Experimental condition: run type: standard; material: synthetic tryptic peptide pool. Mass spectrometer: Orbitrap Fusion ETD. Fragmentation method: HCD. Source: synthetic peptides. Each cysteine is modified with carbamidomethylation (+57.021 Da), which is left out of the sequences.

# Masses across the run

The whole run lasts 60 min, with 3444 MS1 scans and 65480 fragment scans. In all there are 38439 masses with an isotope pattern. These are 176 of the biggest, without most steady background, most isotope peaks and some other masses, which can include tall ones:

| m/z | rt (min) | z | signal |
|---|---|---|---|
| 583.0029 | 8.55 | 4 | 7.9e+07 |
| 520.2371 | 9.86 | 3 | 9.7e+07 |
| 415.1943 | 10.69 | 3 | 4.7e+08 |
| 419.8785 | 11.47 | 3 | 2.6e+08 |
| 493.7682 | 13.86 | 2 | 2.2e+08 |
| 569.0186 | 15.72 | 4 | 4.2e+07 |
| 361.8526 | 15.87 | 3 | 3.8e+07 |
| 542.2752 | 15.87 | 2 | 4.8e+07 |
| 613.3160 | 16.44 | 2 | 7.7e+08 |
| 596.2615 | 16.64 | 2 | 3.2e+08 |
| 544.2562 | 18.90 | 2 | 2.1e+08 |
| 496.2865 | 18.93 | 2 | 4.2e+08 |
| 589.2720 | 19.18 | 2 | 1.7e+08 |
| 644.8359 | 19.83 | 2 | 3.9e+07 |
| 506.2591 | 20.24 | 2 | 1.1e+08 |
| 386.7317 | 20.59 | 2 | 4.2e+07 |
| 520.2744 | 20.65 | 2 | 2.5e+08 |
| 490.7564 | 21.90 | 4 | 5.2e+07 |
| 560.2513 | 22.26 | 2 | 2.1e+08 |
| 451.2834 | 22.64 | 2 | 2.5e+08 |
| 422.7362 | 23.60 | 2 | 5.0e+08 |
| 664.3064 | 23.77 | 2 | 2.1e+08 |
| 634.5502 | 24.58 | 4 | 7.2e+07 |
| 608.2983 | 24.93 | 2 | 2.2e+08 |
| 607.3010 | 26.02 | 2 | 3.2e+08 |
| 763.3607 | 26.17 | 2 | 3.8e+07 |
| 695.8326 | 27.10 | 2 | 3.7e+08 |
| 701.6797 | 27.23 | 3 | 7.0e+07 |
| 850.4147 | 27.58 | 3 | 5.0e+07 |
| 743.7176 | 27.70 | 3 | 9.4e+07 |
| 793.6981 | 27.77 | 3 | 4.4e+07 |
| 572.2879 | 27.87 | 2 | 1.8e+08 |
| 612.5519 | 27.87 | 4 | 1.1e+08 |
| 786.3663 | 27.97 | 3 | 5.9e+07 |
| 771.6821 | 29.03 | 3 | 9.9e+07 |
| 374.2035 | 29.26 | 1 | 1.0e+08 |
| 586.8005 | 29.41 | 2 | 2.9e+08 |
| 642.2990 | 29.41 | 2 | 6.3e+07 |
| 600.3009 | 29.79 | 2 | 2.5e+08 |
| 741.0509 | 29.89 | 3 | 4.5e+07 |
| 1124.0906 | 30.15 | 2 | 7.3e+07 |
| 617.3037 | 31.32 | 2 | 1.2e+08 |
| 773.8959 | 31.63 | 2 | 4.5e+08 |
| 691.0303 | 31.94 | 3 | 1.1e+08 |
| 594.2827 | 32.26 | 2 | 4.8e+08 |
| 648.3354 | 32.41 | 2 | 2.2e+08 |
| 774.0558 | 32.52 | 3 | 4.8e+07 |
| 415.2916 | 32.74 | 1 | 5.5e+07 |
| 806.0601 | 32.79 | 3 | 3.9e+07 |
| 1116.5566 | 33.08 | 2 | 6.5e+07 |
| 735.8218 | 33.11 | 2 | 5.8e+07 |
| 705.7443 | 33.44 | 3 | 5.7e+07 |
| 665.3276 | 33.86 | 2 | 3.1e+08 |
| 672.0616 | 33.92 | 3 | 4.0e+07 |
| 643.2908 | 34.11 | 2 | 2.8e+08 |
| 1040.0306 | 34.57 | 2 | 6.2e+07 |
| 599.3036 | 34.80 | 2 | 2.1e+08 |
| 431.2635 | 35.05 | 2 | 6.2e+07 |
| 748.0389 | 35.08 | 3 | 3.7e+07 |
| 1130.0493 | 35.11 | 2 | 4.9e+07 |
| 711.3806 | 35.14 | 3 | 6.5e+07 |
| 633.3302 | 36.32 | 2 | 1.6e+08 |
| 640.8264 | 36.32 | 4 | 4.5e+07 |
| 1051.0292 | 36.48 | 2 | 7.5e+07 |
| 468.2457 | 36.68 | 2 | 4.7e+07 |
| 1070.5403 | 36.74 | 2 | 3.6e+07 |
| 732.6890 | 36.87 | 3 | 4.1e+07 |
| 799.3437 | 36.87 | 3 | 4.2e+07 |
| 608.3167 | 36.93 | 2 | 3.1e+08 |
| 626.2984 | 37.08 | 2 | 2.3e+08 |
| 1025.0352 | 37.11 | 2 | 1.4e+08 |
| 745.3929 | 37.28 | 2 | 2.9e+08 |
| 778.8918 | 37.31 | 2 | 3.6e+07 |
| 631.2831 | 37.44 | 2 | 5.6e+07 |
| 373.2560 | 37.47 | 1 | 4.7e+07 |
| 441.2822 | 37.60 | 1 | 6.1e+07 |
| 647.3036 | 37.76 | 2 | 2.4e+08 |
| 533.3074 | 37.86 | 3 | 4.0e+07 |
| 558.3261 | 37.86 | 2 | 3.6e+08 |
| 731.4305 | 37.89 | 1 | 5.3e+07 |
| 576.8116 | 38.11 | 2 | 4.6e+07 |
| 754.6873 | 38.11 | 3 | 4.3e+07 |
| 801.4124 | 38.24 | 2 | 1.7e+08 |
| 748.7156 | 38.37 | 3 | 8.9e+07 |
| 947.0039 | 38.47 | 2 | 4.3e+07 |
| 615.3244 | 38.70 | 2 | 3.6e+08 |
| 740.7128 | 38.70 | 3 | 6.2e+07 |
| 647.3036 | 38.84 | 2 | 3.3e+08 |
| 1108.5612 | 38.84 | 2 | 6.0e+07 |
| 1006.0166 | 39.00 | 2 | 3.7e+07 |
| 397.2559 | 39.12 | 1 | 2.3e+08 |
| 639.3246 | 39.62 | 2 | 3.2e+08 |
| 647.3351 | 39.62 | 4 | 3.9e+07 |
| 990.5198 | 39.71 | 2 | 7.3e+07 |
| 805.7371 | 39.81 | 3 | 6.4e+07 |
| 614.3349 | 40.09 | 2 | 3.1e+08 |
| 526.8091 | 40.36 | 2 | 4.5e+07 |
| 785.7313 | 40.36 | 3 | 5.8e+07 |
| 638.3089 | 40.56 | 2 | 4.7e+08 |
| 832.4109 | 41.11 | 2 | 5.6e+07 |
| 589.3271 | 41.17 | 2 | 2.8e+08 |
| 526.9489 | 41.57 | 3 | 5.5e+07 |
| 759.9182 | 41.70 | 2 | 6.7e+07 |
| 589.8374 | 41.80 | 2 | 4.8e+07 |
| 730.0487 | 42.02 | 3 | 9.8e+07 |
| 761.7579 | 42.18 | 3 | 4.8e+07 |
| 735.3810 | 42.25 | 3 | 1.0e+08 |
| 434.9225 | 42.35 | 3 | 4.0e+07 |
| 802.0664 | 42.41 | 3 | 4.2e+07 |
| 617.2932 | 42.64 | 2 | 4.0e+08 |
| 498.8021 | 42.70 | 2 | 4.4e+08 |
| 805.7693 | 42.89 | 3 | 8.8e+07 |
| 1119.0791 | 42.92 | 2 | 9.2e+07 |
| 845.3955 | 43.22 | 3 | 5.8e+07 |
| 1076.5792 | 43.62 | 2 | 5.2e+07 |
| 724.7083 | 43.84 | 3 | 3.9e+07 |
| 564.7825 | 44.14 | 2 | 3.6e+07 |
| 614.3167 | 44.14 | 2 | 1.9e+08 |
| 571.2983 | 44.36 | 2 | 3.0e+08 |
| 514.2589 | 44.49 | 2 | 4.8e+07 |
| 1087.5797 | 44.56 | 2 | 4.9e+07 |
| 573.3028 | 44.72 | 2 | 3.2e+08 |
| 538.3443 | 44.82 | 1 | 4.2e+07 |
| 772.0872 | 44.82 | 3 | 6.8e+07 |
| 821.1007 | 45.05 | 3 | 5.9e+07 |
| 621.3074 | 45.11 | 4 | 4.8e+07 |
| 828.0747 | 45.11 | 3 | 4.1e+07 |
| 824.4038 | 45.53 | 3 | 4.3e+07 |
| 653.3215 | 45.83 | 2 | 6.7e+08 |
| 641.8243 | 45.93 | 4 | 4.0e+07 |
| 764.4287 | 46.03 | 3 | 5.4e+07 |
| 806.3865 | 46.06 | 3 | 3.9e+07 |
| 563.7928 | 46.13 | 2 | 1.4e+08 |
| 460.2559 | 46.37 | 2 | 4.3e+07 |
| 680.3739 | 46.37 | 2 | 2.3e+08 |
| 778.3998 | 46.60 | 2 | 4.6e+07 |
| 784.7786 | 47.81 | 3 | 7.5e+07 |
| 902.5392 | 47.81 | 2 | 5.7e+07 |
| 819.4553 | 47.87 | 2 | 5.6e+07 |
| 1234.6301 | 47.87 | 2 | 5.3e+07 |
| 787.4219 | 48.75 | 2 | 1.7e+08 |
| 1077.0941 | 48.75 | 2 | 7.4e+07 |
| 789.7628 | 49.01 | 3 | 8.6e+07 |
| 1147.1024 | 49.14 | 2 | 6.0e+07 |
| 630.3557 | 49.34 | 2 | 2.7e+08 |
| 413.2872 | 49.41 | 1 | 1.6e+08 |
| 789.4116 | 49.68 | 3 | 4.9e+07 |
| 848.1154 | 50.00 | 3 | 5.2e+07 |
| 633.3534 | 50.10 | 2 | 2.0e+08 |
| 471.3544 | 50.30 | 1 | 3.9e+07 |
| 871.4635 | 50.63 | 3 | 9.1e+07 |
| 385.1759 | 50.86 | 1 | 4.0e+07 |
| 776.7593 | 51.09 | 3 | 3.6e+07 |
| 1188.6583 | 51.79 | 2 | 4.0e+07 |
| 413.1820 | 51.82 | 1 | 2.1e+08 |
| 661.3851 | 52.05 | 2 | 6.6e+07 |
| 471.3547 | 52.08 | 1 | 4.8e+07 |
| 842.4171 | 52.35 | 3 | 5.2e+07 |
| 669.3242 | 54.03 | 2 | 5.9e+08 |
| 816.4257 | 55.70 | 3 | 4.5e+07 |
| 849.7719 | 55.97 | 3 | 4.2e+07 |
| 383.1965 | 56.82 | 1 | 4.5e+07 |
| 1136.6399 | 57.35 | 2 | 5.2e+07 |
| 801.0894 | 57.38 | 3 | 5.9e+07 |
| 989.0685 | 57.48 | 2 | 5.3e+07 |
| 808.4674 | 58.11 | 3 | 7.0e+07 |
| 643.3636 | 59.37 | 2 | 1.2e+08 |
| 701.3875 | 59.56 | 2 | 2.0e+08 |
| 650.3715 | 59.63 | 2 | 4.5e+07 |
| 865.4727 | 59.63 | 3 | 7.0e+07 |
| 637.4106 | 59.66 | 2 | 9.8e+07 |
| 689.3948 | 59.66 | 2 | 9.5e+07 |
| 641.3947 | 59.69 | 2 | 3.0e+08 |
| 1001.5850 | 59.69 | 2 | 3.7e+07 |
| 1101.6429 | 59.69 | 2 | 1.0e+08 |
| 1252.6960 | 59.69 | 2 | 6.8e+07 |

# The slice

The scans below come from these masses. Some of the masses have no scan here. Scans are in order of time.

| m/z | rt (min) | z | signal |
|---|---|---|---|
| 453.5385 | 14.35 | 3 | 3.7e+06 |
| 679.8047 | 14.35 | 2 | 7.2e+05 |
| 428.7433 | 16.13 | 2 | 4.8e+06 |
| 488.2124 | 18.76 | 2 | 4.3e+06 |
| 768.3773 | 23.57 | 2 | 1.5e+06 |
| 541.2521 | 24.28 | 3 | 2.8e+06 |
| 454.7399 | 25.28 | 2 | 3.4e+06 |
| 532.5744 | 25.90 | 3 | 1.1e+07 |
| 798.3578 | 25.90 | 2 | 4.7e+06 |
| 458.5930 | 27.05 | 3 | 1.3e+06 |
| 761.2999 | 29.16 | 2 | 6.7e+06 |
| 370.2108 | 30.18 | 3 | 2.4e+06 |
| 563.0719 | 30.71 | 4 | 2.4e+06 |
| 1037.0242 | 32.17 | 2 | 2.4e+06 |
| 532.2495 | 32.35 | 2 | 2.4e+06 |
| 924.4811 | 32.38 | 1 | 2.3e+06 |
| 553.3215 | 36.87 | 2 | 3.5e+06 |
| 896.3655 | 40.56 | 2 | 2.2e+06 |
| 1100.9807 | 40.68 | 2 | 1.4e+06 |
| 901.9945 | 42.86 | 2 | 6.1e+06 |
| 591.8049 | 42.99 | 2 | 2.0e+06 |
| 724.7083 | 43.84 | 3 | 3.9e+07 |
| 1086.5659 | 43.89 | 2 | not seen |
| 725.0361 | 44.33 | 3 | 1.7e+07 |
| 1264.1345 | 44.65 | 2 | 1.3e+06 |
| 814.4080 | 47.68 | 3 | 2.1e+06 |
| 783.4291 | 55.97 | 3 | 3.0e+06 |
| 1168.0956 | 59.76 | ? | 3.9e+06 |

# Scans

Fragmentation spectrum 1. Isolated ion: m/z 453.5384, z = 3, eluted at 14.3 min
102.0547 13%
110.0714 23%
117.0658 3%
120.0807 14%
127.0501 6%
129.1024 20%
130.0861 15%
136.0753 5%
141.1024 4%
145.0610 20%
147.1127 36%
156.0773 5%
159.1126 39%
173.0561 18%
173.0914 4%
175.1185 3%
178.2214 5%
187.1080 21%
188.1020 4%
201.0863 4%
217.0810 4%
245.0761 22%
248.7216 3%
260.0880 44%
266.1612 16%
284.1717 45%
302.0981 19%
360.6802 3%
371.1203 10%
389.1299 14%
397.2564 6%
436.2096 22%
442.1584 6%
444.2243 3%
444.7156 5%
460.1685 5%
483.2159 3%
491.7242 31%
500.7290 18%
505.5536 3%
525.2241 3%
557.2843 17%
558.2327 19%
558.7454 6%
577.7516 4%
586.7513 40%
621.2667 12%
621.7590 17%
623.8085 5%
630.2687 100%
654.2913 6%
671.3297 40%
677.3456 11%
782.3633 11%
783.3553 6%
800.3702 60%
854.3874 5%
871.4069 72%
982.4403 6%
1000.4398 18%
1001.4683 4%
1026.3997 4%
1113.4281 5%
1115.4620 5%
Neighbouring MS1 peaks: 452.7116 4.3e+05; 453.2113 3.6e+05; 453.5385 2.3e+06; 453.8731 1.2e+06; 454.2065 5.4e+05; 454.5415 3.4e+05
Interpreted peaks: 147.1127 = y1, 284.1717 = y2, 397.2564 = y3, 557.2843 = y4, 671.3297 = y5, 800.3702 = y6, 871.4069 = y7, 436.2096 = y7^2, 1000.4398 = y8, 500.7290 = y8^2, 1115.4620 = y9, 586.7513 = y10^2, 630.2687 = y11^2, 187.1080 = b2, 129.1024 = y1-18, 130.0861 = y1-17, 266.1612 = y2-18, 654.2913 = y5-17, 782.3633 = y6-18, 783.3553 = y6-17, 854.3874 = y7-17, 982.4403 = y8-18, 491.7242 = y8-18^2, 577.7516 = y10-18^2, 621.2667 = y11-18^2, 621.7590 = y11-17^2, 159.1126 = a2, 117.0658 = internal SG-28, 127.0501 = internal SG-18, 145.0610 = internal SG, 173.0561 = internal GD, 173.0914 = internal EA-28, 201.0863 = internal EA, 217.0810 = internal DE-28, 245.0761 = internal DE, 260.0880 = internal SGD, 302.0981 = internal GDE, 389.1299 = internal SGDE, 525.2241 = internal NCIH, 102.0547 = E immonium, 110.0714 = H immonium
Match: VSGDEAENCIHK (near certain, 99%)

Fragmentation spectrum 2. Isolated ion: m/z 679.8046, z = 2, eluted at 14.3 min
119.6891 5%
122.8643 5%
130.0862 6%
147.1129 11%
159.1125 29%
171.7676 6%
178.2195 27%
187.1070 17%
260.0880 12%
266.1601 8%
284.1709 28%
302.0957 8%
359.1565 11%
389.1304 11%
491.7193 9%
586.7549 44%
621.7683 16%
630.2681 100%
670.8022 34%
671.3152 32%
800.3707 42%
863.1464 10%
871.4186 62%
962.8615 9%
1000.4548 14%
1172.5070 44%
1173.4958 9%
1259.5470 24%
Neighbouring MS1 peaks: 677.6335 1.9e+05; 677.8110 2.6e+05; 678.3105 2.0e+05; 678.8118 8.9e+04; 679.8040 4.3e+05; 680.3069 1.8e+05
Same neutral mass as scan 1, at another charge and at about the same time. Recurring here: that scan's y1, y2, y5, y6, y7, y8, y10^2 and y11^2.
Interpreted peaks: 147.1129 = y1, 284.1709 = y2, 671.3152 = y5, 800.3707 = y6, 871.4186 = y7, 1000.4548 = y8, 1172.5070 = y10, 586.7549 = y10^2, 1259.5470 = y11, 630.2681 = y11^2, 187.1070 = b2, 359.1565 = b4, 130.0862 = y1-17, 266.1601 = y2-18, 491.7193 = y8-18^2, 621.7683 = y11-17^2, 159.1125 = a2, 670.8022 = parent-18^2, 260.0880 = internal SGD, 302.0957 = internal GDE, 389.1304 = internal SGDE, 1173.4958 = y10 isotope
Match: VSGDEAENCIHK (near certain, 99%)

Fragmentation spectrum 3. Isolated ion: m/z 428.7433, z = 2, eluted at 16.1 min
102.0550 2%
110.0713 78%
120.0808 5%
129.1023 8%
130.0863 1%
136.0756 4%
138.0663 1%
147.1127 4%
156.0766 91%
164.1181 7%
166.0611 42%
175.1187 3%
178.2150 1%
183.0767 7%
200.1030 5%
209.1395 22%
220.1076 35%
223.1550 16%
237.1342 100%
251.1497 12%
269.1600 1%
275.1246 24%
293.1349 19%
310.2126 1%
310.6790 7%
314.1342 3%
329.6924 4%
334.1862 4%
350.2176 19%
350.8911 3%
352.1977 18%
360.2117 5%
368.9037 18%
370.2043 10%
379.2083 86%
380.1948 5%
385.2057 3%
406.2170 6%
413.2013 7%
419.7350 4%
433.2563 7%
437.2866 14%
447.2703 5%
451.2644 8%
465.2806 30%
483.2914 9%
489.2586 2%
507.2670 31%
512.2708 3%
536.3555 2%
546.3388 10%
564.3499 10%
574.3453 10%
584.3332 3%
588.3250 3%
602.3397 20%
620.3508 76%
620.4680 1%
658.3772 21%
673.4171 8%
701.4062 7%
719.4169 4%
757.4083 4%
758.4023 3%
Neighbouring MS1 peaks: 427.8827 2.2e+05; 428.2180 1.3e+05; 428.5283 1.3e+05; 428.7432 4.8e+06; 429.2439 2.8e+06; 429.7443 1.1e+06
Interpreted peaks: 156.0766 = y1, 293.1349 = y2, 406.2170 = y3, 507.2670 = y4, 620.3508 = y5, 310.6790 = y5^2, 757.4083 = y6, 379.2083 = y6^2, 237.1342 = b2, 350.2176 = b3, 451.2644 = b4, 564.3499 = b5, 701.4062 = b6, 138.0663 = y1-18, 275.1246 = y2-18, 489.2586 = y4-18, 602.3397 = y5-18, 370.2043 = y6-18^2, 433.2563 = b4-18, 546.3388 = b5-18, 209.1395 = a2, 536.3555 = a5, 673.4171 = a6, 419.7350 = parent-18^2, 223.1550 = internal HI-28, 251.1497 = internal HI, 334.1862 = internal HIT-18, 352.1977 = internal HIT, 465.2806 = internal HITL, 110.0713 = H immonium, 758.4023 = y6 isotope
Match: VHITLHH (near certain, 99%)

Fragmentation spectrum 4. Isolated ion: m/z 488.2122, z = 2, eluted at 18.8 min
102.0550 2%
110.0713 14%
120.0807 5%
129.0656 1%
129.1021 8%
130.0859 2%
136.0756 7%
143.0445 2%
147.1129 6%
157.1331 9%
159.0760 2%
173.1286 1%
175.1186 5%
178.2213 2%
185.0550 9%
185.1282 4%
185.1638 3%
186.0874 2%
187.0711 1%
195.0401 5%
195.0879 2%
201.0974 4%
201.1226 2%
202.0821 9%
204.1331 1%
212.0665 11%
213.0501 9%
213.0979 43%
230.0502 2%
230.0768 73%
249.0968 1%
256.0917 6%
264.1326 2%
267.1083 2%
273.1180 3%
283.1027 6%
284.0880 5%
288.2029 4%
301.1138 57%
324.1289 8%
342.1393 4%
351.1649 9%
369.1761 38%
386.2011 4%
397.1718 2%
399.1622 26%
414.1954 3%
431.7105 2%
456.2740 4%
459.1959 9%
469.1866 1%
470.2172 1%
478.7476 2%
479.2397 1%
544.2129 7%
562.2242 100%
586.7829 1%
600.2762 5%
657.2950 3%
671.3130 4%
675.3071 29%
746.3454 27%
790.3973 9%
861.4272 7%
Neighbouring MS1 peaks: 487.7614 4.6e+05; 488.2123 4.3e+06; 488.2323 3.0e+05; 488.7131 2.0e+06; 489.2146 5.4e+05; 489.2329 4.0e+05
Interpreted peaks: 213.0979 = y2, 342.1393 = y3, 399.1622 = y4, 562.2242 = y5, 675.3071 = y6, 746.3454 = y7, 230.0768 = b2, 301.1138 = b3, 414.1954 = b4, 195.0879 = y2-18, 324.1289 = y3-18, 544.2129 = y5-18, 657.2950 = y6-18, 212.0665 = b2-18, 213.0501 = b2-17, 283.1027 = b3-18, 284.0880 = b3-17, 397.1718 = b4-17, 202.0821 = a2, 273.1180 = a3, 386.2011 = a4, 157.1331 = internal AI-28, 159.0760 = internal GE-28, 185.1282 = internal AI, 186.0874 = internal NA, 187.0711 = internal GE, 249.0968 = internal EH-18, 267.1083 = internal EH, 102.0550 = E immonium, 110.0713 = H immonium, 136.0756 = Y immonium
Match: DNAIYGEHG (near certain, 99%)

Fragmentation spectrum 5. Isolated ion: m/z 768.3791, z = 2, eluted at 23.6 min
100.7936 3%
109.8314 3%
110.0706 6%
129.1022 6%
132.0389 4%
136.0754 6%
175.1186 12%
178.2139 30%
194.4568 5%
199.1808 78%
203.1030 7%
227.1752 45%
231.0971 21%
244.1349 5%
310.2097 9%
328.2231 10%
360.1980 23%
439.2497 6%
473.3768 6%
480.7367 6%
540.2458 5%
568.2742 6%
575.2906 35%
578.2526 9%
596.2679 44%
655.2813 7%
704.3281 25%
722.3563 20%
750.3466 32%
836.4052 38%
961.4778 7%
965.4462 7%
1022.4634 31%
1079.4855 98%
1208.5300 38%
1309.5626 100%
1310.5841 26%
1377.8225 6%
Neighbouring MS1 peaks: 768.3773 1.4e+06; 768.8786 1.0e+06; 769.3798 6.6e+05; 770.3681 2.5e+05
Interpreted peaks: 175.1186 = y1, 360.1980 = y3, 575.2906 = y5, 722.3563 = y6, 836.4052 = y7, 965.4462 = y8, 1022.4634 = y9, 1079.4855 = y10, 540.2458 = y10^2, 1208.5300 = y11, 1309.5626 = y12, 227.1752 = b2, 328.2231 = b3, 310.2097 = b3-18, 439.2497 = b4-18, 199.1808 = a2, 203.1030 = internal TE-28, 231.0971 = internal TE, 1310.5841 = y12 isotope
Match: IITEGGENFSQGQR (near certain, 99%)

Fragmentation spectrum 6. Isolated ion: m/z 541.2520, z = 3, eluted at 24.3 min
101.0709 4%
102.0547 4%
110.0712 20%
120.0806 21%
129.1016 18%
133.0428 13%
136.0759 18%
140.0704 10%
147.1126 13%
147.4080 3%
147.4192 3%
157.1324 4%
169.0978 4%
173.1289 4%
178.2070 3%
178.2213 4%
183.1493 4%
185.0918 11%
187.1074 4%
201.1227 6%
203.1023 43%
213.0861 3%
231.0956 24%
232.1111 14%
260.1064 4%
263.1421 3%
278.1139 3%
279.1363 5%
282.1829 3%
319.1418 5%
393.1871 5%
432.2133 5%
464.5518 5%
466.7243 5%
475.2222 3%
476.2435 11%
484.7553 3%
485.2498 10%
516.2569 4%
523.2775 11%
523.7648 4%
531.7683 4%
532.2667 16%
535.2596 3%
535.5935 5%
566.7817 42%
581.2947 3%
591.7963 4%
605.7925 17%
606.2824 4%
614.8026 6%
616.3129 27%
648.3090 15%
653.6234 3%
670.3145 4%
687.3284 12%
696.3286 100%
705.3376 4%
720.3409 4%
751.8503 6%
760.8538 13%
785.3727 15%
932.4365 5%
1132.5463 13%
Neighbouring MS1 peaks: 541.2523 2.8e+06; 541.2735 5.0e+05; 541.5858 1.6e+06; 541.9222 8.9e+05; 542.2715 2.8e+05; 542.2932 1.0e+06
Interpreted peaks: 319.1418 = y2, 648.3090 = y6, 785.3727 = y7, 393.1871 = y7^2, 932.4365 = y8, 466.7243 = y8^2, 523.2775 = y9^2, 1132.5463 = y10, 566.7817 = y10^2, 616.3129 = y11^2, 696.3286 = y12^2, 464.5518 = y12^3, 760.8538 = y13^2, 231.0956 = b2, 516.2569 = y4-18, 687.3284 = y12-18^2, 751.8503 = y13-18^2, 213.0861 = b2-18, 203.1023 = a2, 535.2596 = parent-18^3, 169.0978 = internal VS-18, 173.1289 = internal SL-28, 187.1074 = internal VS, 201.1227 = internal SL, 232.1111 = internal CV-28, 260.1064 = internal CV, 485.2498 = internal SLFH, 102.0547 = E immonium, 110.0712 = H immonium, 120.0806 = F immonium, 133.0428 = C(cam) immonium, 136.0759 = Y immonium, 535.5935 = parent-18^3 isotope
Match: TECVSLFHGGKSHY (near certain, 99%)

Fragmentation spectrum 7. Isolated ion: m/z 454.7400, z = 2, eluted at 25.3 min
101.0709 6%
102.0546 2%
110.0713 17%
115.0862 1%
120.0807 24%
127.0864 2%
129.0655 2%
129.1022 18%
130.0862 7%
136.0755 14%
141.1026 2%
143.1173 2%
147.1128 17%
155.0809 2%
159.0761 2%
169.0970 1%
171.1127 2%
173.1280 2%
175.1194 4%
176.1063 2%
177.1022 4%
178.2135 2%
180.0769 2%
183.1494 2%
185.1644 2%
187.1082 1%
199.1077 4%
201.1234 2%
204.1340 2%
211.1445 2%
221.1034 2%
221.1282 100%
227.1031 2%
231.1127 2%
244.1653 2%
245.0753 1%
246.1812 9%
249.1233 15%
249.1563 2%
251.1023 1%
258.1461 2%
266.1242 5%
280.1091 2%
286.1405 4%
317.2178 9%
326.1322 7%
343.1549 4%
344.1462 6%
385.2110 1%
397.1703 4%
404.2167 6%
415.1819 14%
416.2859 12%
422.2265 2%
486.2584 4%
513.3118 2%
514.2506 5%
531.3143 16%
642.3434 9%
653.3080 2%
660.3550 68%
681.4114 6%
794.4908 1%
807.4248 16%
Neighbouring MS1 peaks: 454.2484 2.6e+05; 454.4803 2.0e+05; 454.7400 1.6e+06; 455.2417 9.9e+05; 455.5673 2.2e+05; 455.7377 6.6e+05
Interpreted peaks: 147.1128 = y1, 246.1812 = y2, 317.2178 = y3, 416.2859 = y4, 531.3143 = y5, 660.3550 = y6, 807.4248 = y7, 404.2167 = y7^2, 249.1233 = b2, 129.1022 = y1-18, 130.0862 = y1-17, 642.3434 = y6-18, 231.1127 = b2-18, 221.1282 = a2, 143.1173 = internal VA-28, 171.1127 = internal VA, 245.0753 = internal ED, 286.1405 = internal DVA, 326.1322 = internal EDV-18, 344.1462 = internal EDV, 385.2110 = internal DVAV, 415.1819 = internal EDVA, 102.0546 = E immonium, 120.0807 = F immonium
Match: TFEDVAVK (near certain, 99%)

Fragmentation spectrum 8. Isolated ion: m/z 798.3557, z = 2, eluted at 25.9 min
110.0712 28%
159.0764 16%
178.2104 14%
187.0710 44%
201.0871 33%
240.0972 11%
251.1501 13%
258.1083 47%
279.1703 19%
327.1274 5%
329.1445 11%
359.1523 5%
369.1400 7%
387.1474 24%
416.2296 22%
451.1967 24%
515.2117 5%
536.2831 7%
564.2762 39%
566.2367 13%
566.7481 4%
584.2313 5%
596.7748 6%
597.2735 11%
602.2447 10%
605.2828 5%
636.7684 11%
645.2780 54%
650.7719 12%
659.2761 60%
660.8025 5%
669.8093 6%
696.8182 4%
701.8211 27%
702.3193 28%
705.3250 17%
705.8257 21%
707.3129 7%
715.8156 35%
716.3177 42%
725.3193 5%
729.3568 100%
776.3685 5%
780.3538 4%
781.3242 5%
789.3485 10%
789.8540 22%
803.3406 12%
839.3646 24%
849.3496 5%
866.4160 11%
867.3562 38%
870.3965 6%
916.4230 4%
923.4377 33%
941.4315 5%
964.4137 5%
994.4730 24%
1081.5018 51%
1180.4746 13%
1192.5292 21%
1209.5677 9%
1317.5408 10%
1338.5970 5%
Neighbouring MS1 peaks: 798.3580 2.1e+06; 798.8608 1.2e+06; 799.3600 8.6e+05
Interpreted peaks: 279.1703 = y2, 416.2296 = y3, 729.3568 = y6, 866.4160 = y7, 923.4377 = y8, 994.4730 = y9, 1081.5018 = y10, 1209.5677 = y11, 605.2828 = y11^2, 1338.5970 = y12, 669.8093 = y12^2, 705.3250 = y13^2, 187.0710 = b2, 258.1083 = b3, 387.1474 = b4, 515.2117 = b5, 602.2447 = b6, 867.3562 = b9, 964.4137 = b10, 1180.4746 = b12, 1317.5408 = b13, 659.2761 = b13^2, 715.8156 = b14^2, 1192.5292 = y11-17, 596.7748 = y11-17^2, 660.8025 = y12-18^2, 696.8182 = y13-17^2, 240.0972 = b3-18, 369.1400 = b4-18, 584.2313 = b6-18, 849.3496 = b9-18, 650.7719 = b13-17^2, 707.3129 = b14-17^2, 159.0764 = a2, 359.1523 = a4, 839.3646 = a9, 789.3485 = parent-18^2, 789.8540 = parent-17^2, 201.0871 = internal EA, 251.1501 = internal HL, 329.1445 = internal AEQ, 451.1967 = internal HPSE, 564.2762 = internal PSEHL, 110.0712 = H immonium, 705.8257 = y13^2 isotope, 716.3177 = b14^2 isotope
Match: GEAEQSAGHPSEHLF (near certain, 99%)

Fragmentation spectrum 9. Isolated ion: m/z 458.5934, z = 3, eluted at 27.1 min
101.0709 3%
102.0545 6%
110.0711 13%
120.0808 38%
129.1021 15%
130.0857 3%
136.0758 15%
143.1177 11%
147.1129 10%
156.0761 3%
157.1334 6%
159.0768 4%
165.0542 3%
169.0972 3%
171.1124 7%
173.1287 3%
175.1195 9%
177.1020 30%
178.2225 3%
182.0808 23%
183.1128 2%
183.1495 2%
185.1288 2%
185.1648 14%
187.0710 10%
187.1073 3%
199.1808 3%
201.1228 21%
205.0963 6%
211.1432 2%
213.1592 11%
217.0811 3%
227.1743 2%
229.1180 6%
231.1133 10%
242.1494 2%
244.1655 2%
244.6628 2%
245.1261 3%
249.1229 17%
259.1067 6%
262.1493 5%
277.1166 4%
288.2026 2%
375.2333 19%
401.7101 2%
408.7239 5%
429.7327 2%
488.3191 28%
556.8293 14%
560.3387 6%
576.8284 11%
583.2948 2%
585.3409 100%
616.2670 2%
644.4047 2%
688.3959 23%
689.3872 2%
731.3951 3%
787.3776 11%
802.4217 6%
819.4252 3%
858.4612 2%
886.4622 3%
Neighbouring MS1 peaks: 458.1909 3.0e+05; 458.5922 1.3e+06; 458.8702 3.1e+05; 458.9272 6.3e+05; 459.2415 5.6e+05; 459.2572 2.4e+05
Interpreted peaks: 175.1195 = y1, 262.1493 = y2, 375.2333 = y3, 488.3191 = y4, 244.6628 = y4^2, 644.4047 = y6, 585.3409 = y11^2, 205.0963 = b2, 787.3776 = b8, 886.4622 = b9, 556.8293 = b11^2, 245.1261 = y2-17, 576.8284 = y11-17^2, 177.1020 = a2, 858.4612 = a9, 173.1287 = internal LS-28, 183.1128 = internal LS-18, 185.1648 = internal VI-28, 199.1808 = internal IL-28, 201.1228 = internal LS, 213.1592 = internal VI, 227.1743 = internal IL, 101.0709 = Q immonium, 120.0808 = F immonium
Match: GFGPRSQGVILSR (near certain, 99%)

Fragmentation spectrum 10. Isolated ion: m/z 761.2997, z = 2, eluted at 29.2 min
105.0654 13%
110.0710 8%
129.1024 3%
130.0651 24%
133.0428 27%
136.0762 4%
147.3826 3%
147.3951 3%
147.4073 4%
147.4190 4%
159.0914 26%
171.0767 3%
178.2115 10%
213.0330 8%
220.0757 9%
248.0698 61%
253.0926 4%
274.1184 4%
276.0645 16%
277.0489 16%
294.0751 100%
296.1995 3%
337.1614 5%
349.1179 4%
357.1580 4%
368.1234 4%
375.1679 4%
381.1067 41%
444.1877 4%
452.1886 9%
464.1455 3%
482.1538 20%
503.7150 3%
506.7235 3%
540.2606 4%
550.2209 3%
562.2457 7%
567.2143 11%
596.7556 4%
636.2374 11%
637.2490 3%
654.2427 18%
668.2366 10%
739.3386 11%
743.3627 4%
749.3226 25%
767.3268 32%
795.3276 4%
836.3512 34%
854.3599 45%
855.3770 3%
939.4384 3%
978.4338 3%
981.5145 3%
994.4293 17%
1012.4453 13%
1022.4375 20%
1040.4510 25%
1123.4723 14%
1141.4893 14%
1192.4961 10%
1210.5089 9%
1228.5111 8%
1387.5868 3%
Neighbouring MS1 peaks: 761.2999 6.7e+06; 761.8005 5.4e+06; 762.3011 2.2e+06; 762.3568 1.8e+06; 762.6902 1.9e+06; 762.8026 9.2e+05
Interpreted peaks: 294.0751 = y2, 381.1067 = y3, 482.1538 = y4, 668.2366 = y5, 337.1614 = b3, 452.1886 = b4, 567.2143 = b5, 654.2427 = b6, 767.3268 = b7, 854.3599 = b8, 1040.4510 = b9, 1141.4893 = b10, 1228.5111 = b11, 276.0645 = y2-18, 464.1455 = y4-18, 636.2374 = b6-18, 749.3226 = b7-18, 375.1679 = b7-18^2, 836.3512 = b8-18, 1022.4375 = b9-18, 1123.4723 = b10-18, 562.2457 = b10-18^2, 1210.5089 = b11-18, 739.3386 = a7, 1012.4453 = a9, 220.0757 = internal SC-28, 248.0698 = internal SC, 253.0926 = internal HD, 274.1184 = internal SW, 349.1179 = internal TSC, 368.1234 = internal HDD, 110.0710 = H immonium, 133.0428 = C(cam) immonium, 159.0914 = W immonium, 637.2490 = b6-18 isotope, 855.3770 = b8 isotope
Match: AQHDDSLSWTSCD (near certain, 99%)

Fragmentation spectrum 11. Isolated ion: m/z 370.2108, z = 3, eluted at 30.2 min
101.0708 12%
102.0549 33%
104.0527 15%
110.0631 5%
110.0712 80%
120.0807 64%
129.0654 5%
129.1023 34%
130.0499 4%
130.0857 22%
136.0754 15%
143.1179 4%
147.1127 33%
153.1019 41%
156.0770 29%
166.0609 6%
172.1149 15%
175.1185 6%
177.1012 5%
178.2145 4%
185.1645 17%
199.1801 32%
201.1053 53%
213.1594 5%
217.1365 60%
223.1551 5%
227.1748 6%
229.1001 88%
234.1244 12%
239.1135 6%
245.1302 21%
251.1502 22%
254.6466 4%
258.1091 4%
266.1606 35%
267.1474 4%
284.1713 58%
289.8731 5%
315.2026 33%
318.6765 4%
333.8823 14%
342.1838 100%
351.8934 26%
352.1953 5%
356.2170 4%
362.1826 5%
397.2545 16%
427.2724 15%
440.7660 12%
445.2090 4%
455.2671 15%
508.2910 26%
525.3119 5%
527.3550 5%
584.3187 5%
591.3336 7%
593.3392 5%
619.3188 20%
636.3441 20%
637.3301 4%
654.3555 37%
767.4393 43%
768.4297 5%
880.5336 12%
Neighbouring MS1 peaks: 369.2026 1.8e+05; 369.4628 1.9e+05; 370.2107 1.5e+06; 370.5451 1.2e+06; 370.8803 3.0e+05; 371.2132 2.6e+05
Interpreted peaks: 147.1127 = y1, 284.1713 = y2, 397.2545 = y3, 525.3119 = y4, 654.3555 = y5, 767.4393 = y6, 440.7660 = y7^2, 229.1001 = b2, 342.1838 = b3, 455.2671 = b4, 129.1023 = y1-18, 130.0857 = y1-17, 266.1606 = y2-18, 267.1474 = y2-17, 508.2910 = y4-17, 254.6466 = y4-17^2, 636.3441 = y5-18, 637.3301 = y5-17, 318.6765 = y5-18^2, 201.1053 = a2, 427.2724 = a4, 199.1801 = internal LL-28, 217.1365 = internal ML-28, 223.1551 = internal IH-28, 227.1748 = internal LL, 245.1302 = internal ML, 251.1502 = internal IH, 258.1091 = internal EQ, 356.2170 = internal LLE, 101.0708 = Q immonium, 102.0549 = E immonium, 104.0527 = M immonium, 110.0712 = H immonium, 768.4297 = y6 isotope
Match: PMLLEQIHK (near certain, 99%)

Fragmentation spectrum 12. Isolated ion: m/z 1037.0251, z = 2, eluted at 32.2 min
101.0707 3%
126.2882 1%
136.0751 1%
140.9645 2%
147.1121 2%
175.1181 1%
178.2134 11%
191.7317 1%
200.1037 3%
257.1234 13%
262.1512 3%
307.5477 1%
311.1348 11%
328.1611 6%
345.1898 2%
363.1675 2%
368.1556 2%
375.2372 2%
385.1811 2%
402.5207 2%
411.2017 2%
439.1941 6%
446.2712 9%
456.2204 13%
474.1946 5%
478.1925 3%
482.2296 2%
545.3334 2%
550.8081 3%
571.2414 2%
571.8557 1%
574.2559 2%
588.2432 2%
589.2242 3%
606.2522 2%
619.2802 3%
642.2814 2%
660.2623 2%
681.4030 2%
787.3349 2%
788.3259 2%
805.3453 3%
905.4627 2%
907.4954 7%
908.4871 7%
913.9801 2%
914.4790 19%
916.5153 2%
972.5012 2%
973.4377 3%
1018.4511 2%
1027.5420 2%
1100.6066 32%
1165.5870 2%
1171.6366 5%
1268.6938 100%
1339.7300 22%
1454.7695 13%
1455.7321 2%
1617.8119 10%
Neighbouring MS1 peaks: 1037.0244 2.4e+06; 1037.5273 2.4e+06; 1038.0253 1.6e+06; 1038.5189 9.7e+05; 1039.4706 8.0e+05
Interpreted peaks: 916.5153 = y9, 1100.6066 = y11, 550.8081 = y11^2, 1171.6366 = y12, 1268.6938 = y13, 1339.7300 = y14, 1454.7695 = y15, 1617.8119 = y16, 257.1234 = b3, 385.1811 = b4, 456.2204 = b5, 619.2802 = b6, 805.3453 = b8, 973.4377 = b10, 368.1556 = b4-17, 439.1941 = b5-17, 787.3349 = b8-18, 788.3259 = b8-17, 101.0707 = a2, 200.1037 = internal AQ, 328.1611 = internal AQQ, 363.1675 = internal QAY, 478.1925 = internal QAYD, 136.0751 = Y immonium
Match: GAQQAYDAPAPSRGSVQVALS (very likely, 90%)

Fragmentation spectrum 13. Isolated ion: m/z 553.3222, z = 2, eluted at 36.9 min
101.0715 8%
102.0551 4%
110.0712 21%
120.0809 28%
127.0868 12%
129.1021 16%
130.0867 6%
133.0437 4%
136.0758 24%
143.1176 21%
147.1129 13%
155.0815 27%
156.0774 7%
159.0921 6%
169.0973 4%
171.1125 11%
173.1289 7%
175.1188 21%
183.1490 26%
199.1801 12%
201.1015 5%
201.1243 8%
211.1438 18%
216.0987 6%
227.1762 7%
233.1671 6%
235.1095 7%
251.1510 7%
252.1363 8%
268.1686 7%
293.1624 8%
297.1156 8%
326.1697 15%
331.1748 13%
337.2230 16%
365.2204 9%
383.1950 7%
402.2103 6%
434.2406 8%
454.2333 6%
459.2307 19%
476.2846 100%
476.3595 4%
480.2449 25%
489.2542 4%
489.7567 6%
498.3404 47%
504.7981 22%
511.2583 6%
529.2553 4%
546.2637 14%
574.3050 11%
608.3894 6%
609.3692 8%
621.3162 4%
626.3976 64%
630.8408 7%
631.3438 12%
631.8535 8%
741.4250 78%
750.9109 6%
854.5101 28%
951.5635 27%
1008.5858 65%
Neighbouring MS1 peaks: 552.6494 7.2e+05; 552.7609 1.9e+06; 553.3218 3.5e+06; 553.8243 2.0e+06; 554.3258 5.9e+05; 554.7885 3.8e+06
Interpreted peaks: 175.1188 = y1, 498.3404 = y4, 626.3976 = y5, 741.4250 = y6, 854.5101 = y7, 951.5635 = y8, 476.2846 = y8^2, 1008.5858 = y9, 504.7981 = y9^2, 155.0815 = b2, 252.1363 = b3, 365.2204 = b4, 480.2449 = b5, 609.3692 = y5-17, 127.0868 = a2, 337.2230 = a4, 183.1490 = internal PL-28, 199.1801 = internal LL-28, 211.1438 = internal PL, 227.1762 = internal LL, 268.1686 = internal GPL, 326.1697 = internal PLD, 383.1950 = internal GPLD, 454.2333 = internal PLDQ, 101.0715 = Q immonium
Match: PGPLDQPLLR (near certain, 99%)

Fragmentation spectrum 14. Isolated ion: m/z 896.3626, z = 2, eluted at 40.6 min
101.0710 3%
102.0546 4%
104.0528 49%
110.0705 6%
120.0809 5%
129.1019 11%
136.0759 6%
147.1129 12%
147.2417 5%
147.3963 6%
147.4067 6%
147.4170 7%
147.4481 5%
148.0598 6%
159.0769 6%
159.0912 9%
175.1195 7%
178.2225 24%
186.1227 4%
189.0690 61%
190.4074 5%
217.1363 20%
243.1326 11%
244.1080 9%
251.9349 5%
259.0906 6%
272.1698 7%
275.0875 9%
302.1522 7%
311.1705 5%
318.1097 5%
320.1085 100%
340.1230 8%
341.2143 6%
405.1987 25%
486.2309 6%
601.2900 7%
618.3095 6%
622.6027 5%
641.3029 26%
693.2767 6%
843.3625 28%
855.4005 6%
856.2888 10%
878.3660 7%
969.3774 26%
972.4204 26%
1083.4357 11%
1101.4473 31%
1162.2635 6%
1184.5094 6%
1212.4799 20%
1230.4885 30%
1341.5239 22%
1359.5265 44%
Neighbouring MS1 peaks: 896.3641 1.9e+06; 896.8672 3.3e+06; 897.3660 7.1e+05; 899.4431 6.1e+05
Interpreted peaks: 148.0598 = y1, 641.3029 = y5, 843.3625 = y7, 1101.4473 = y9, 1230.4885 = y10, 1359.5265 = y11, 189.0690 = b2, 320.1085 = b3, 486.2309 = y4-18, 1083.4357 = y9-18, 1212.4799 = y10-18, 1341.5239 = y11-18, 243.1326 = internal IE, 244.1080 = internal GW, 259.0906 = internal EE, 302.1522 = internal GMI, 340.1230 = internal SDH, 102.0546 = E immonium, 104.0528 = M immonium, 110.0705 = H immonium, 159.0912 = W immonium
Match: MGMIEEEESDHLGWE (near certain, 99%)

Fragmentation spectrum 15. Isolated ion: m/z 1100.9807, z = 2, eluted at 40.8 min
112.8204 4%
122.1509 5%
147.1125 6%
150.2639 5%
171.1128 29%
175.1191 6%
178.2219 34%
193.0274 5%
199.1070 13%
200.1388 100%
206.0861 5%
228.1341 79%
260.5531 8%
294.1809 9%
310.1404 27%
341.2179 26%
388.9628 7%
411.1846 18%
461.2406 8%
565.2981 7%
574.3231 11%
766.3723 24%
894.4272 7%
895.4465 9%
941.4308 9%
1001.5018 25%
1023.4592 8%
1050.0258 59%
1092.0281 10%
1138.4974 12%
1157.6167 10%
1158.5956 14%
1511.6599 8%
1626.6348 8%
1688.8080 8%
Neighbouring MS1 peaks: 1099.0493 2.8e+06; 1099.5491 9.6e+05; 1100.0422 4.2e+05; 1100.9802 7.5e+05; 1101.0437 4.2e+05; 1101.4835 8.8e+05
Interpreted peaks: 147.1125 = y1, 294.1809 = y2, 565.2981 = y5, 766.3723 = y7, 894.4272 = y8, 1138.4974 = y10, 1626.6348 = y14, 228.1341 = b2, 341.2179 = b3, 200.1388 = a2
Match: NIISFDDEEDEQNSGDVFK (near certain, 99%)

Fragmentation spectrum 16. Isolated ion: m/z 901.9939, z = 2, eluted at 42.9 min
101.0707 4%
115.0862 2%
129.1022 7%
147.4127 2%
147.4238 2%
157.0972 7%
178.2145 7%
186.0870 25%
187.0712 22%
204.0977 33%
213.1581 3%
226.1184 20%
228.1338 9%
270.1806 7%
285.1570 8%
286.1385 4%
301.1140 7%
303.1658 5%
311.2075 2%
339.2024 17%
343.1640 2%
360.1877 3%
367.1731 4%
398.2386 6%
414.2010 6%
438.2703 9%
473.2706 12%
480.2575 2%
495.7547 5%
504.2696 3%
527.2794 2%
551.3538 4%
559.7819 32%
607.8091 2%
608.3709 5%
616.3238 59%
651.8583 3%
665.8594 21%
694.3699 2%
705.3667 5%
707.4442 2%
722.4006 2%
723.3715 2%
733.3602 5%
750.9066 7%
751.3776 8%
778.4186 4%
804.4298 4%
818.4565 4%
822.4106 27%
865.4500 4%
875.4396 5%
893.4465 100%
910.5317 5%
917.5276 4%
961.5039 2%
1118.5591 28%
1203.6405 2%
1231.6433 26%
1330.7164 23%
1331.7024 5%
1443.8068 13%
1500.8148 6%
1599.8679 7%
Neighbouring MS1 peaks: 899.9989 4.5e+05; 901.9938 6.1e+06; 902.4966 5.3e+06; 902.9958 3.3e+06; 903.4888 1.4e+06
Interpreted peaks: 204.0977 = y2, 303.1658 = y3, 360.1877 = y4, 473.2706 = y5, 910.5317 = y9, 301.1140 = b3, 414.2010 = b4, 527.2794 = b5, 751.3776 = b7, 822.4106 = b8, 893.4465 = b9, 495.7547 = b10^2, 1118.5591 = b11, 559.7819 = b11^2, 1231.6433 = b12, 616.3238 = b12^2, 1330.7164 = b13, 665.8594 = b13^2, 1443.8068 = b14, 722.4006 = b14^2, 1500.8148 = b15, 750.9066 = b15^2, 186.0870 = y2-18, 187.0712 = y2-17, 285.1570 = y3-18, 286.1385 = y3-17, 343.1640 = y4-17, 733.3602 = b7-18, 875.4396 = b9-18, 607.8091 = b12-17^2, 723.3715 = a7, 865.4500 = a9, 1203.6405 = a12, 129.1022 = internal GV-28, 157.0972 = internal GV, 213.1581 = internal LV, 226.1184 = internal PQ, 228.1338 = internal VQ, 270.1806 = internal VLG, 339.2024 = internal PQL, 367.1731 = internal SHAA, 398.2386 = internal LGVQ, 438.2703 = internal PQLV, 551.3538 = internal PQLVL, 608.3709 = internal PQLVLG, 101.0707 = Q immonium, 1331.7024 = b13 isotope
Match: DGQIISHAAPQLVLGVQG (near certain, 99%)

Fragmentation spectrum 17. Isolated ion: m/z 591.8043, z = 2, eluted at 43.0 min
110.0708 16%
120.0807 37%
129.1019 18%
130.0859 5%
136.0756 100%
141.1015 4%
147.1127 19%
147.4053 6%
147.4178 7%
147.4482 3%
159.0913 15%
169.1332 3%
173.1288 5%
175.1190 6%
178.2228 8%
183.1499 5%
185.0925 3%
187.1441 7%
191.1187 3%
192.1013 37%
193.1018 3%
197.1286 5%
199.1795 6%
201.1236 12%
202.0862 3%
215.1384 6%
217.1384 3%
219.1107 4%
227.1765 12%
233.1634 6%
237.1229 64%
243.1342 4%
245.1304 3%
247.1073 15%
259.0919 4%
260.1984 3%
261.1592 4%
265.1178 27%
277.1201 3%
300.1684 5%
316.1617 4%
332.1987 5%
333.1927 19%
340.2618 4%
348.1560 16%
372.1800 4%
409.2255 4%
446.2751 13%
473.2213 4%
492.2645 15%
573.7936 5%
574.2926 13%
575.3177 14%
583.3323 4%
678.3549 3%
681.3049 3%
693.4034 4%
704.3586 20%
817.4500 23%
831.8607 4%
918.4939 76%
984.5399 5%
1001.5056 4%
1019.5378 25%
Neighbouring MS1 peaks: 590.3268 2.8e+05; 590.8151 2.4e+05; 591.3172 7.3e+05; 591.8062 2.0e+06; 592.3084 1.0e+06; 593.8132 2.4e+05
Interpreted peaks: 147.1127 = y1, 333.1927 = y2, 446.2751 = y3, 575.3177 = y4, 704.3586 = y5, 817.4500 = y6, 409.2255 = y6^2, 918.4939 = y7, 1019.5378 = y8, 265.1178 = b2, 129.1019 = y1-18, 130.0859 = y1-17, 316.1617 = y2-17, 247.1073 = b2-18, 348.1560 = b3-18, 237.1229 = a2, 187.1441 = internal TL-28, 197.1286 = internal TL-18, 215.1384 = internal TL, 243.1342 = internal LE, 259.0919 = internal EE, 300.1684 = internal LW, 372.1800 = internal LEE, 473.2213 = internal TLEE, 136.0756 = Y immonium, 159.0913 = W immonium
Match: YTTLEELWK (near certain, 99%)

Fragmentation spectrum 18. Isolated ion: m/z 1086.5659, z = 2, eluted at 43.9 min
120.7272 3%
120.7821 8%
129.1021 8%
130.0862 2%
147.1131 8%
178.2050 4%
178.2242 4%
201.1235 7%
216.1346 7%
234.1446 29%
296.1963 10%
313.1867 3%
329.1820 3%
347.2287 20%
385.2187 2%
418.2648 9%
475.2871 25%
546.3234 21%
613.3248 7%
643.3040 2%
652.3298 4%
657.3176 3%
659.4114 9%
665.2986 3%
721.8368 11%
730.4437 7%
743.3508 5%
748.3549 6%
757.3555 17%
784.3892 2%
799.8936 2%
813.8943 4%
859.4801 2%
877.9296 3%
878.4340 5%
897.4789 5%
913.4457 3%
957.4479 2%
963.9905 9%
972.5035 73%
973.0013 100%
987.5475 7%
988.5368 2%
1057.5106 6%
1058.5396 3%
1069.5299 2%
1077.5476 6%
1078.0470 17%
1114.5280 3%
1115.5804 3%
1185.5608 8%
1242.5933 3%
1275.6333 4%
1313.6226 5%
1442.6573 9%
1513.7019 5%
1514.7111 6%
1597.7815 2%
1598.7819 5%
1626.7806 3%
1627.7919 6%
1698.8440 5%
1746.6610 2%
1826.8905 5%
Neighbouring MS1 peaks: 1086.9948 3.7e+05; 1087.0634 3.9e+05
Interpreted peaks: 147.1131 = y1, 234.1446 = y2, 347.2287 = y3, 418.2648 = y4, 475.2871 = y5, 546.3234 = y6, 659.4114 = y7, 730.4437 = y8, 859.4801 = y9, 987.5475 = y11, 1275.6333 = y14, 972.5035 = y20^2, 613.3248 = b5, 784.3892 = b7, 897.4789 = b8, 1057.5106 = b9, 1114.5280 = b10, 1185.5608 = b11, 1242.5933 = b12, 1313.6226 = b13, 657.3176 = b13^2, 1442.6573 = b14, 721.8368 = b14^2, 1513.7019 = b15, 757.3555 = b15^2, 1626.7806 = b16, 813.8943 = b16^2, 877.9296 = b18^2, 913.4457 = b19^2, 129.1021 = y1-18, 130.0862 = y1-17, 216.1346 = y2-18, 963.9905 = y20-17^2, 748.3549 = b15-18^2, 201.1235 = a2, 1598.7819 = a16, 1077.5476 = parent-18^2, 1078.0470 = parent-17^2, 313.1867 = internal ALAG, 329.1820 = internal GALS, 385.2187 = internal DLR, 878.4340 = b18^2 isotope, 973.0013 = y20^2 isotope, 988.5368 = y11 isotope, 1514.7111 = b15 isotope
Match: LDLRDNGLCGAGAEALAGALSK (very likely, 90%)

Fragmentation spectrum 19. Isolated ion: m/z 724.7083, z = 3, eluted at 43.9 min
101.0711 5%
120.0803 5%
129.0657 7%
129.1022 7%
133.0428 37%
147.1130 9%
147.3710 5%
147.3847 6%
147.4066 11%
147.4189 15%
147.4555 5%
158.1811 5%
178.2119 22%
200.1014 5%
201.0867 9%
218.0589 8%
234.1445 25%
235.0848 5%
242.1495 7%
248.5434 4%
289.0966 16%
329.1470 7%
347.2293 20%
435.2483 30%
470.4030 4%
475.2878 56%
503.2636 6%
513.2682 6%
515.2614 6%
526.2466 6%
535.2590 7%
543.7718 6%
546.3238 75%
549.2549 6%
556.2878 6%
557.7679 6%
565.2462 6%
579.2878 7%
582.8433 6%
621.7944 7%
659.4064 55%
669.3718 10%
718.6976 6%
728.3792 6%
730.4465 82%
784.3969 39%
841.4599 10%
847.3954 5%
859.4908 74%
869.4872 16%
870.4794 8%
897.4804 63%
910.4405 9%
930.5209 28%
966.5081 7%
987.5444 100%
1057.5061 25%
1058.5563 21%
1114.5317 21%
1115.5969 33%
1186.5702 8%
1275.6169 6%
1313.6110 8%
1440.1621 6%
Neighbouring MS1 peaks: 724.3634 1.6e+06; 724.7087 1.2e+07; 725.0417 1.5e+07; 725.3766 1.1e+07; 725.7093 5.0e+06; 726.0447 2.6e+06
The same neutral mass as scan 18, in a different charge state and at about the same time. Shared peaks include that scan's y3, y5, y6, y7, y8, y9, y11 and y14.
Interpreted peaks: 147.1130 = y1, 234.1445 = y2, 347.2293 = y3, 475.2878 = y5, 546.3238 = y6, 659.4064 = y7, 730.4465 = y8, 859.4908 = y9, 930.5209 = y10, 987.5444 = y11, 1115.5969 = y13, 1275.6169 = y14, 784.3969 = b7, 897.4804 = b8, 1057.5061 = b9, 1114.5317 = b10, 557.7679 = b10^2, 621.7944 = b12^2, 1313.6110 = b13, 129.1022 = y1-18, 841.4599 = y9-18, 549.2549 = b10-17^2, 869.4872 = a8, 718.6976 = parent-18^3, 101.0711 = internal GA-28, 129.0657 = internal GA, 200.1014 = internal AGA, 201.0867 = internal AE, 218.0589 = internal CG, 242.1495 = internal LAG, 289.0966 = internal CGA, 329.1470 = internal AGAE, 133.0428 = C(cam) immonium, 870.4794 = a8 isotope
Match: LDLRDNGLCGAGAEALAGALSK (near certain, 99%)

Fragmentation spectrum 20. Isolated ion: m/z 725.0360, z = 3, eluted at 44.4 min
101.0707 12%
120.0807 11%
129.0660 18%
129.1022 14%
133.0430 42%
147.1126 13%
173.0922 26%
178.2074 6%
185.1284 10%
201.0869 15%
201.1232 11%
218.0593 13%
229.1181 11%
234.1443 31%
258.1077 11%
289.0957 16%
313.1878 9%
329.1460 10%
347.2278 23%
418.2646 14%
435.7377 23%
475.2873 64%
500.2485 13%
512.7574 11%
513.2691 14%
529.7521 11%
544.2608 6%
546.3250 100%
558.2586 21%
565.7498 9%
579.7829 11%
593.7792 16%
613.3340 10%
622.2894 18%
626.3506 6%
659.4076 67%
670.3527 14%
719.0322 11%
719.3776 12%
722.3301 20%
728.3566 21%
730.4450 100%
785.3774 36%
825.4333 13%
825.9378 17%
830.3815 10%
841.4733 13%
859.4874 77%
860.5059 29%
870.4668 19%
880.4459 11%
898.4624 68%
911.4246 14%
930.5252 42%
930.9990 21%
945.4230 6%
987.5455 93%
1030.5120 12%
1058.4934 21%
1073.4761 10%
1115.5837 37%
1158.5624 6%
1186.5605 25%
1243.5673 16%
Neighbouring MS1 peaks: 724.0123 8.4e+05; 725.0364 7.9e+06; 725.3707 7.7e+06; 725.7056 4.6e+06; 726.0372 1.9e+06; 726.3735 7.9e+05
Against scan 18, this peptide measures about 0.97 Da heavier. The peaks in common include that scan's y3, y4, y5, y6, y7, y8, y9 and y11. Shifted by that mass, divided by the ion's charge: that scan's b8 to 898.4624, b9 to 1058.4934, b12 to 1243.5673, b14^2 to 722.3301.
Interpreted peaks: 147.1126 = y1, 234.1443 = y2, 347.2278 = y3, 418.2646 = y4, 475.2873 = y5, 546.3250 = y6, 659.4076 = y7, 730.4450 = y8, 859.4874 = y9, 930.5252 = y10, 987.5455 = y11, 1030.5120 = y21^2, 229.1181 = b2, 613.3340 = b5, 728.3566 = b6, 785.3774 = b7, 898.4624 = b8, 1058.4934 = b9, 529.7521 = b9^2, 558.2586 = b10^2, 1186.5605 = b11, 593.7792 = b11^2, 1243.5673 = b12, 622.2894 = b12^2, 722.3301 = b14^2, 129.1022 = y1-18, 841.4733 = y9-18, 880.4459 = b8-18, 201.1232 = a2, 870.4668 = a8, 1158.5624 = a11, 719.0322 = parent-18^3, 101.0707 = internal GA-28, 129.0660 = internal GA, 173.0922 = internal AE-28, 185.1284 = internal AL, 201.0869 = internal AE, 218.0593 = internal CG, 258.1077 = internal GAE, 289.0957 = internal CGA, 313.1878 = internal ALAG, 329.1460 = internal AGAE, 500.2485 = internal DLRD, 133.0430 = C(cam) immonium, 719.3776 = parent-18^3 isotope
Match: LDLRDN[Deamidated]GLCGAGAEALAGALSK (near certain, 98%)

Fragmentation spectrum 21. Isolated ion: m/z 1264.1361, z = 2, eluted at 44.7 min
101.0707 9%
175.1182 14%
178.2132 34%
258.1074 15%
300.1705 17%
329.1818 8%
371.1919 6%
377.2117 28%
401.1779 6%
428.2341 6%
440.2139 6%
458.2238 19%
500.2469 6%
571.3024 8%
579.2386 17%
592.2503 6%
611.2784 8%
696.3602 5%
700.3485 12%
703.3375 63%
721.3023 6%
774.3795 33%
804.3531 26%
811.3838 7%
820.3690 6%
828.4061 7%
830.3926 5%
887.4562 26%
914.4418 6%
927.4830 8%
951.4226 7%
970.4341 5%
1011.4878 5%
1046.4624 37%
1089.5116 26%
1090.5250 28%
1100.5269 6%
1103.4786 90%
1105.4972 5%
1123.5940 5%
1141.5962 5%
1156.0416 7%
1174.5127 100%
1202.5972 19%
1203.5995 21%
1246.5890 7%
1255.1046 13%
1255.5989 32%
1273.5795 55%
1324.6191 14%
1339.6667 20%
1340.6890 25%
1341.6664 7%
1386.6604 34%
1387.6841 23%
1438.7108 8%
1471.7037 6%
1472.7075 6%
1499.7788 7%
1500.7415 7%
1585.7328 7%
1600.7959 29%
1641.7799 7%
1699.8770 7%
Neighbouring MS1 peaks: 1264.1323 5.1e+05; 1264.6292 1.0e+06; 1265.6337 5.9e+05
Interpreted peaks: 175.1182 = y1, 592.2503 = y4, 721.3023 = y5, 820.3690 = y6, 1046.4624 = y8, 1103.4786 = y9, 1174.5127 = y10, 1273.5795 = y11, 1386.6604 = y12, 1499.7788 = y13, 1600.7959 = y14, 1699.8770 = y15, 914.4418 = y16^2, 300.1705 = b2, 428.2341 = b3, 700.3485 = b6, 828.4061 = b7, 927.4830 = b8, 1141.5962 = b10, 811.3838 = b7-17, 1011.4878 = b9-17, 1123.5940 = b10-18, 1255.1046 = parent-18^2, 1255.5989 = parent-17^2, 258.1074 = internal EQ, 329.1818 = internal QVT, 401.1779 = internal QSGQ, 101.0707 = Q immonium, 1387.6841 = y12 isotope
Match: LWQSGQQVTLLVAGPEVEEQCR (near certain, 99%)

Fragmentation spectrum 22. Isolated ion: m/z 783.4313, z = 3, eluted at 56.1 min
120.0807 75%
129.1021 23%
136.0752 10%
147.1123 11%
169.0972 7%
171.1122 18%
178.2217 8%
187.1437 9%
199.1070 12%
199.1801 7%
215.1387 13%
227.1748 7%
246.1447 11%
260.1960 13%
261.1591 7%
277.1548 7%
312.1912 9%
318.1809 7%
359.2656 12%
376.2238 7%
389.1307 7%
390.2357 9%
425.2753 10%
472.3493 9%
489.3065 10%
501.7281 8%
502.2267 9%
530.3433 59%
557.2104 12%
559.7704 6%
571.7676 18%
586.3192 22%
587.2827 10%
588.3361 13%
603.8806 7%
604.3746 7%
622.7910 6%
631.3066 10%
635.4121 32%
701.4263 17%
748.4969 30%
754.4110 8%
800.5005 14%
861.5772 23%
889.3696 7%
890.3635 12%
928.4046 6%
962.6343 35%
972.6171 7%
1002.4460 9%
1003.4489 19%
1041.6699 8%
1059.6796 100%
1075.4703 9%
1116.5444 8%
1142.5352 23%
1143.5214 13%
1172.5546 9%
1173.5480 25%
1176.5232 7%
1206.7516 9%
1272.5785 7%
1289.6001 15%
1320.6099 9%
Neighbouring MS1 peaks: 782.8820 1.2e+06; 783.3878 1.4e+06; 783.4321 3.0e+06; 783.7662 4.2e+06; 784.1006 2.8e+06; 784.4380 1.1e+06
Interpreted peaks: 147.1123 = y1, 260.1960 = y2, 359.2656 = y3, 472.3493 = y4, 635.4121 = y5, 748.4969 = y6, 861.5772 = y7, 962.6343 = y8, 1059.6796 = y9, 530.3433 = y9^2, 1176.5232 = b11, 1289.6001 = b12, 129.1021 = y1-18, 1041.6699 = y9-18, 1272.5785 = b12-17, 169.0972 = internal PA, 171.1122 = internal PT-28, 187.1437 = internal TL-28, 199.1070 = internal PT, 199.1801 = internal LI-28, 215.1387 = internal TL, 227.1748 = internal LI, 261.1591 = internal FL, 277.1548 = internal IY, 312.1912 = internal LPT, 376.2238 = internal YIV, 389.1307 = internal SADD, 390.2357 = internal LIY, 425.2753 = internal LPTL, 489.3065 = internal IYIV, 588.3361 = internal PTLIY, 701.4263 = internal PTLIYI, 120.0807 = F immonium, 136.0752 = Y immonium
Match: TKNEPASADDFLPTLIYIVLK (near certain, 99%)

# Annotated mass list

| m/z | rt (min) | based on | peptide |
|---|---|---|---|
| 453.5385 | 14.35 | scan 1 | VSGDEAENCIHK |
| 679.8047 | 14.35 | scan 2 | VSGDEAENCIHK |
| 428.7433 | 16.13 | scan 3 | VHITLHH |
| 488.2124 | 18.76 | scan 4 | DNAIYGEHG |
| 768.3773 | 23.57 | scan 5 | IITEGGENFSQGQR |
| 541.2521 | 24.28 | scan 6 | TECVSLFHGGKSHY |
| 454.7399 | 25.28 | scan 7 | TFEDVAVK |
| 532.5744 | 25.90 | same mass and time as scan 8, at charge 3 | GEAEQSAGHPSEHLF |
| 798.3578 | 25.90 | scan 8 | GEAEQSAGHPSEHLF |
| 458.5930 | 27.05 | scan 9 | GFGPRSQGVILSR |
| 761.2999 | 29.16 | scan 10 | AQHDDSLSWTSCD |
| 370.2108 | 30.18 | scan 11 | PMLLEQIHK |
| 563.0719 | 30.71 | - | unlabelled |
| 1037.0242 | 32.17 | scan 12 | GAQQAYDAPAPSRGSVQVALS |
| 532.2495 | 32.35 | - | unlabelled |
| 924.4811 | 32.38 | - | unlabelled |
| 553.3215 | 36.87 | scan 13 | PGPLDQPLLR |
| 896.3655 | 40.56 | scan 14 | MGMIEEEESDHLGWE |
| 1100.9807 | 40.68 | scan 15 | NIISFDDEEDEQNSGDVFK |
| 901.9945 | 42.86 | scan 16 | DGQIISHAAPQLVLGVQG |
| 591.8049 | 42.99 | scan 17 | YTTLEELWK |
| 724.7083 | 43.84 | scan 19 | LDLRDNGLCGAGAEALAGALSK |
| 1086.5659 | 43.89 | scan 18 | LDLRDNGLCGAGAEALAGALSK |
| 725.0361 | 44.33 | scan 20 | LDLRDN[Deamidated]GLCGAGAEALAGALSK |
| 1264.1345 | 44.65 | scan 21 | LWQSGQQVTLLVAGPEVEEQCR |
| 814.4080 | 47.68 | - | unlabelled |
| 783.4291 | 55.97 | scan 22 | TKNEPASADDFLPTLIYIVLK |
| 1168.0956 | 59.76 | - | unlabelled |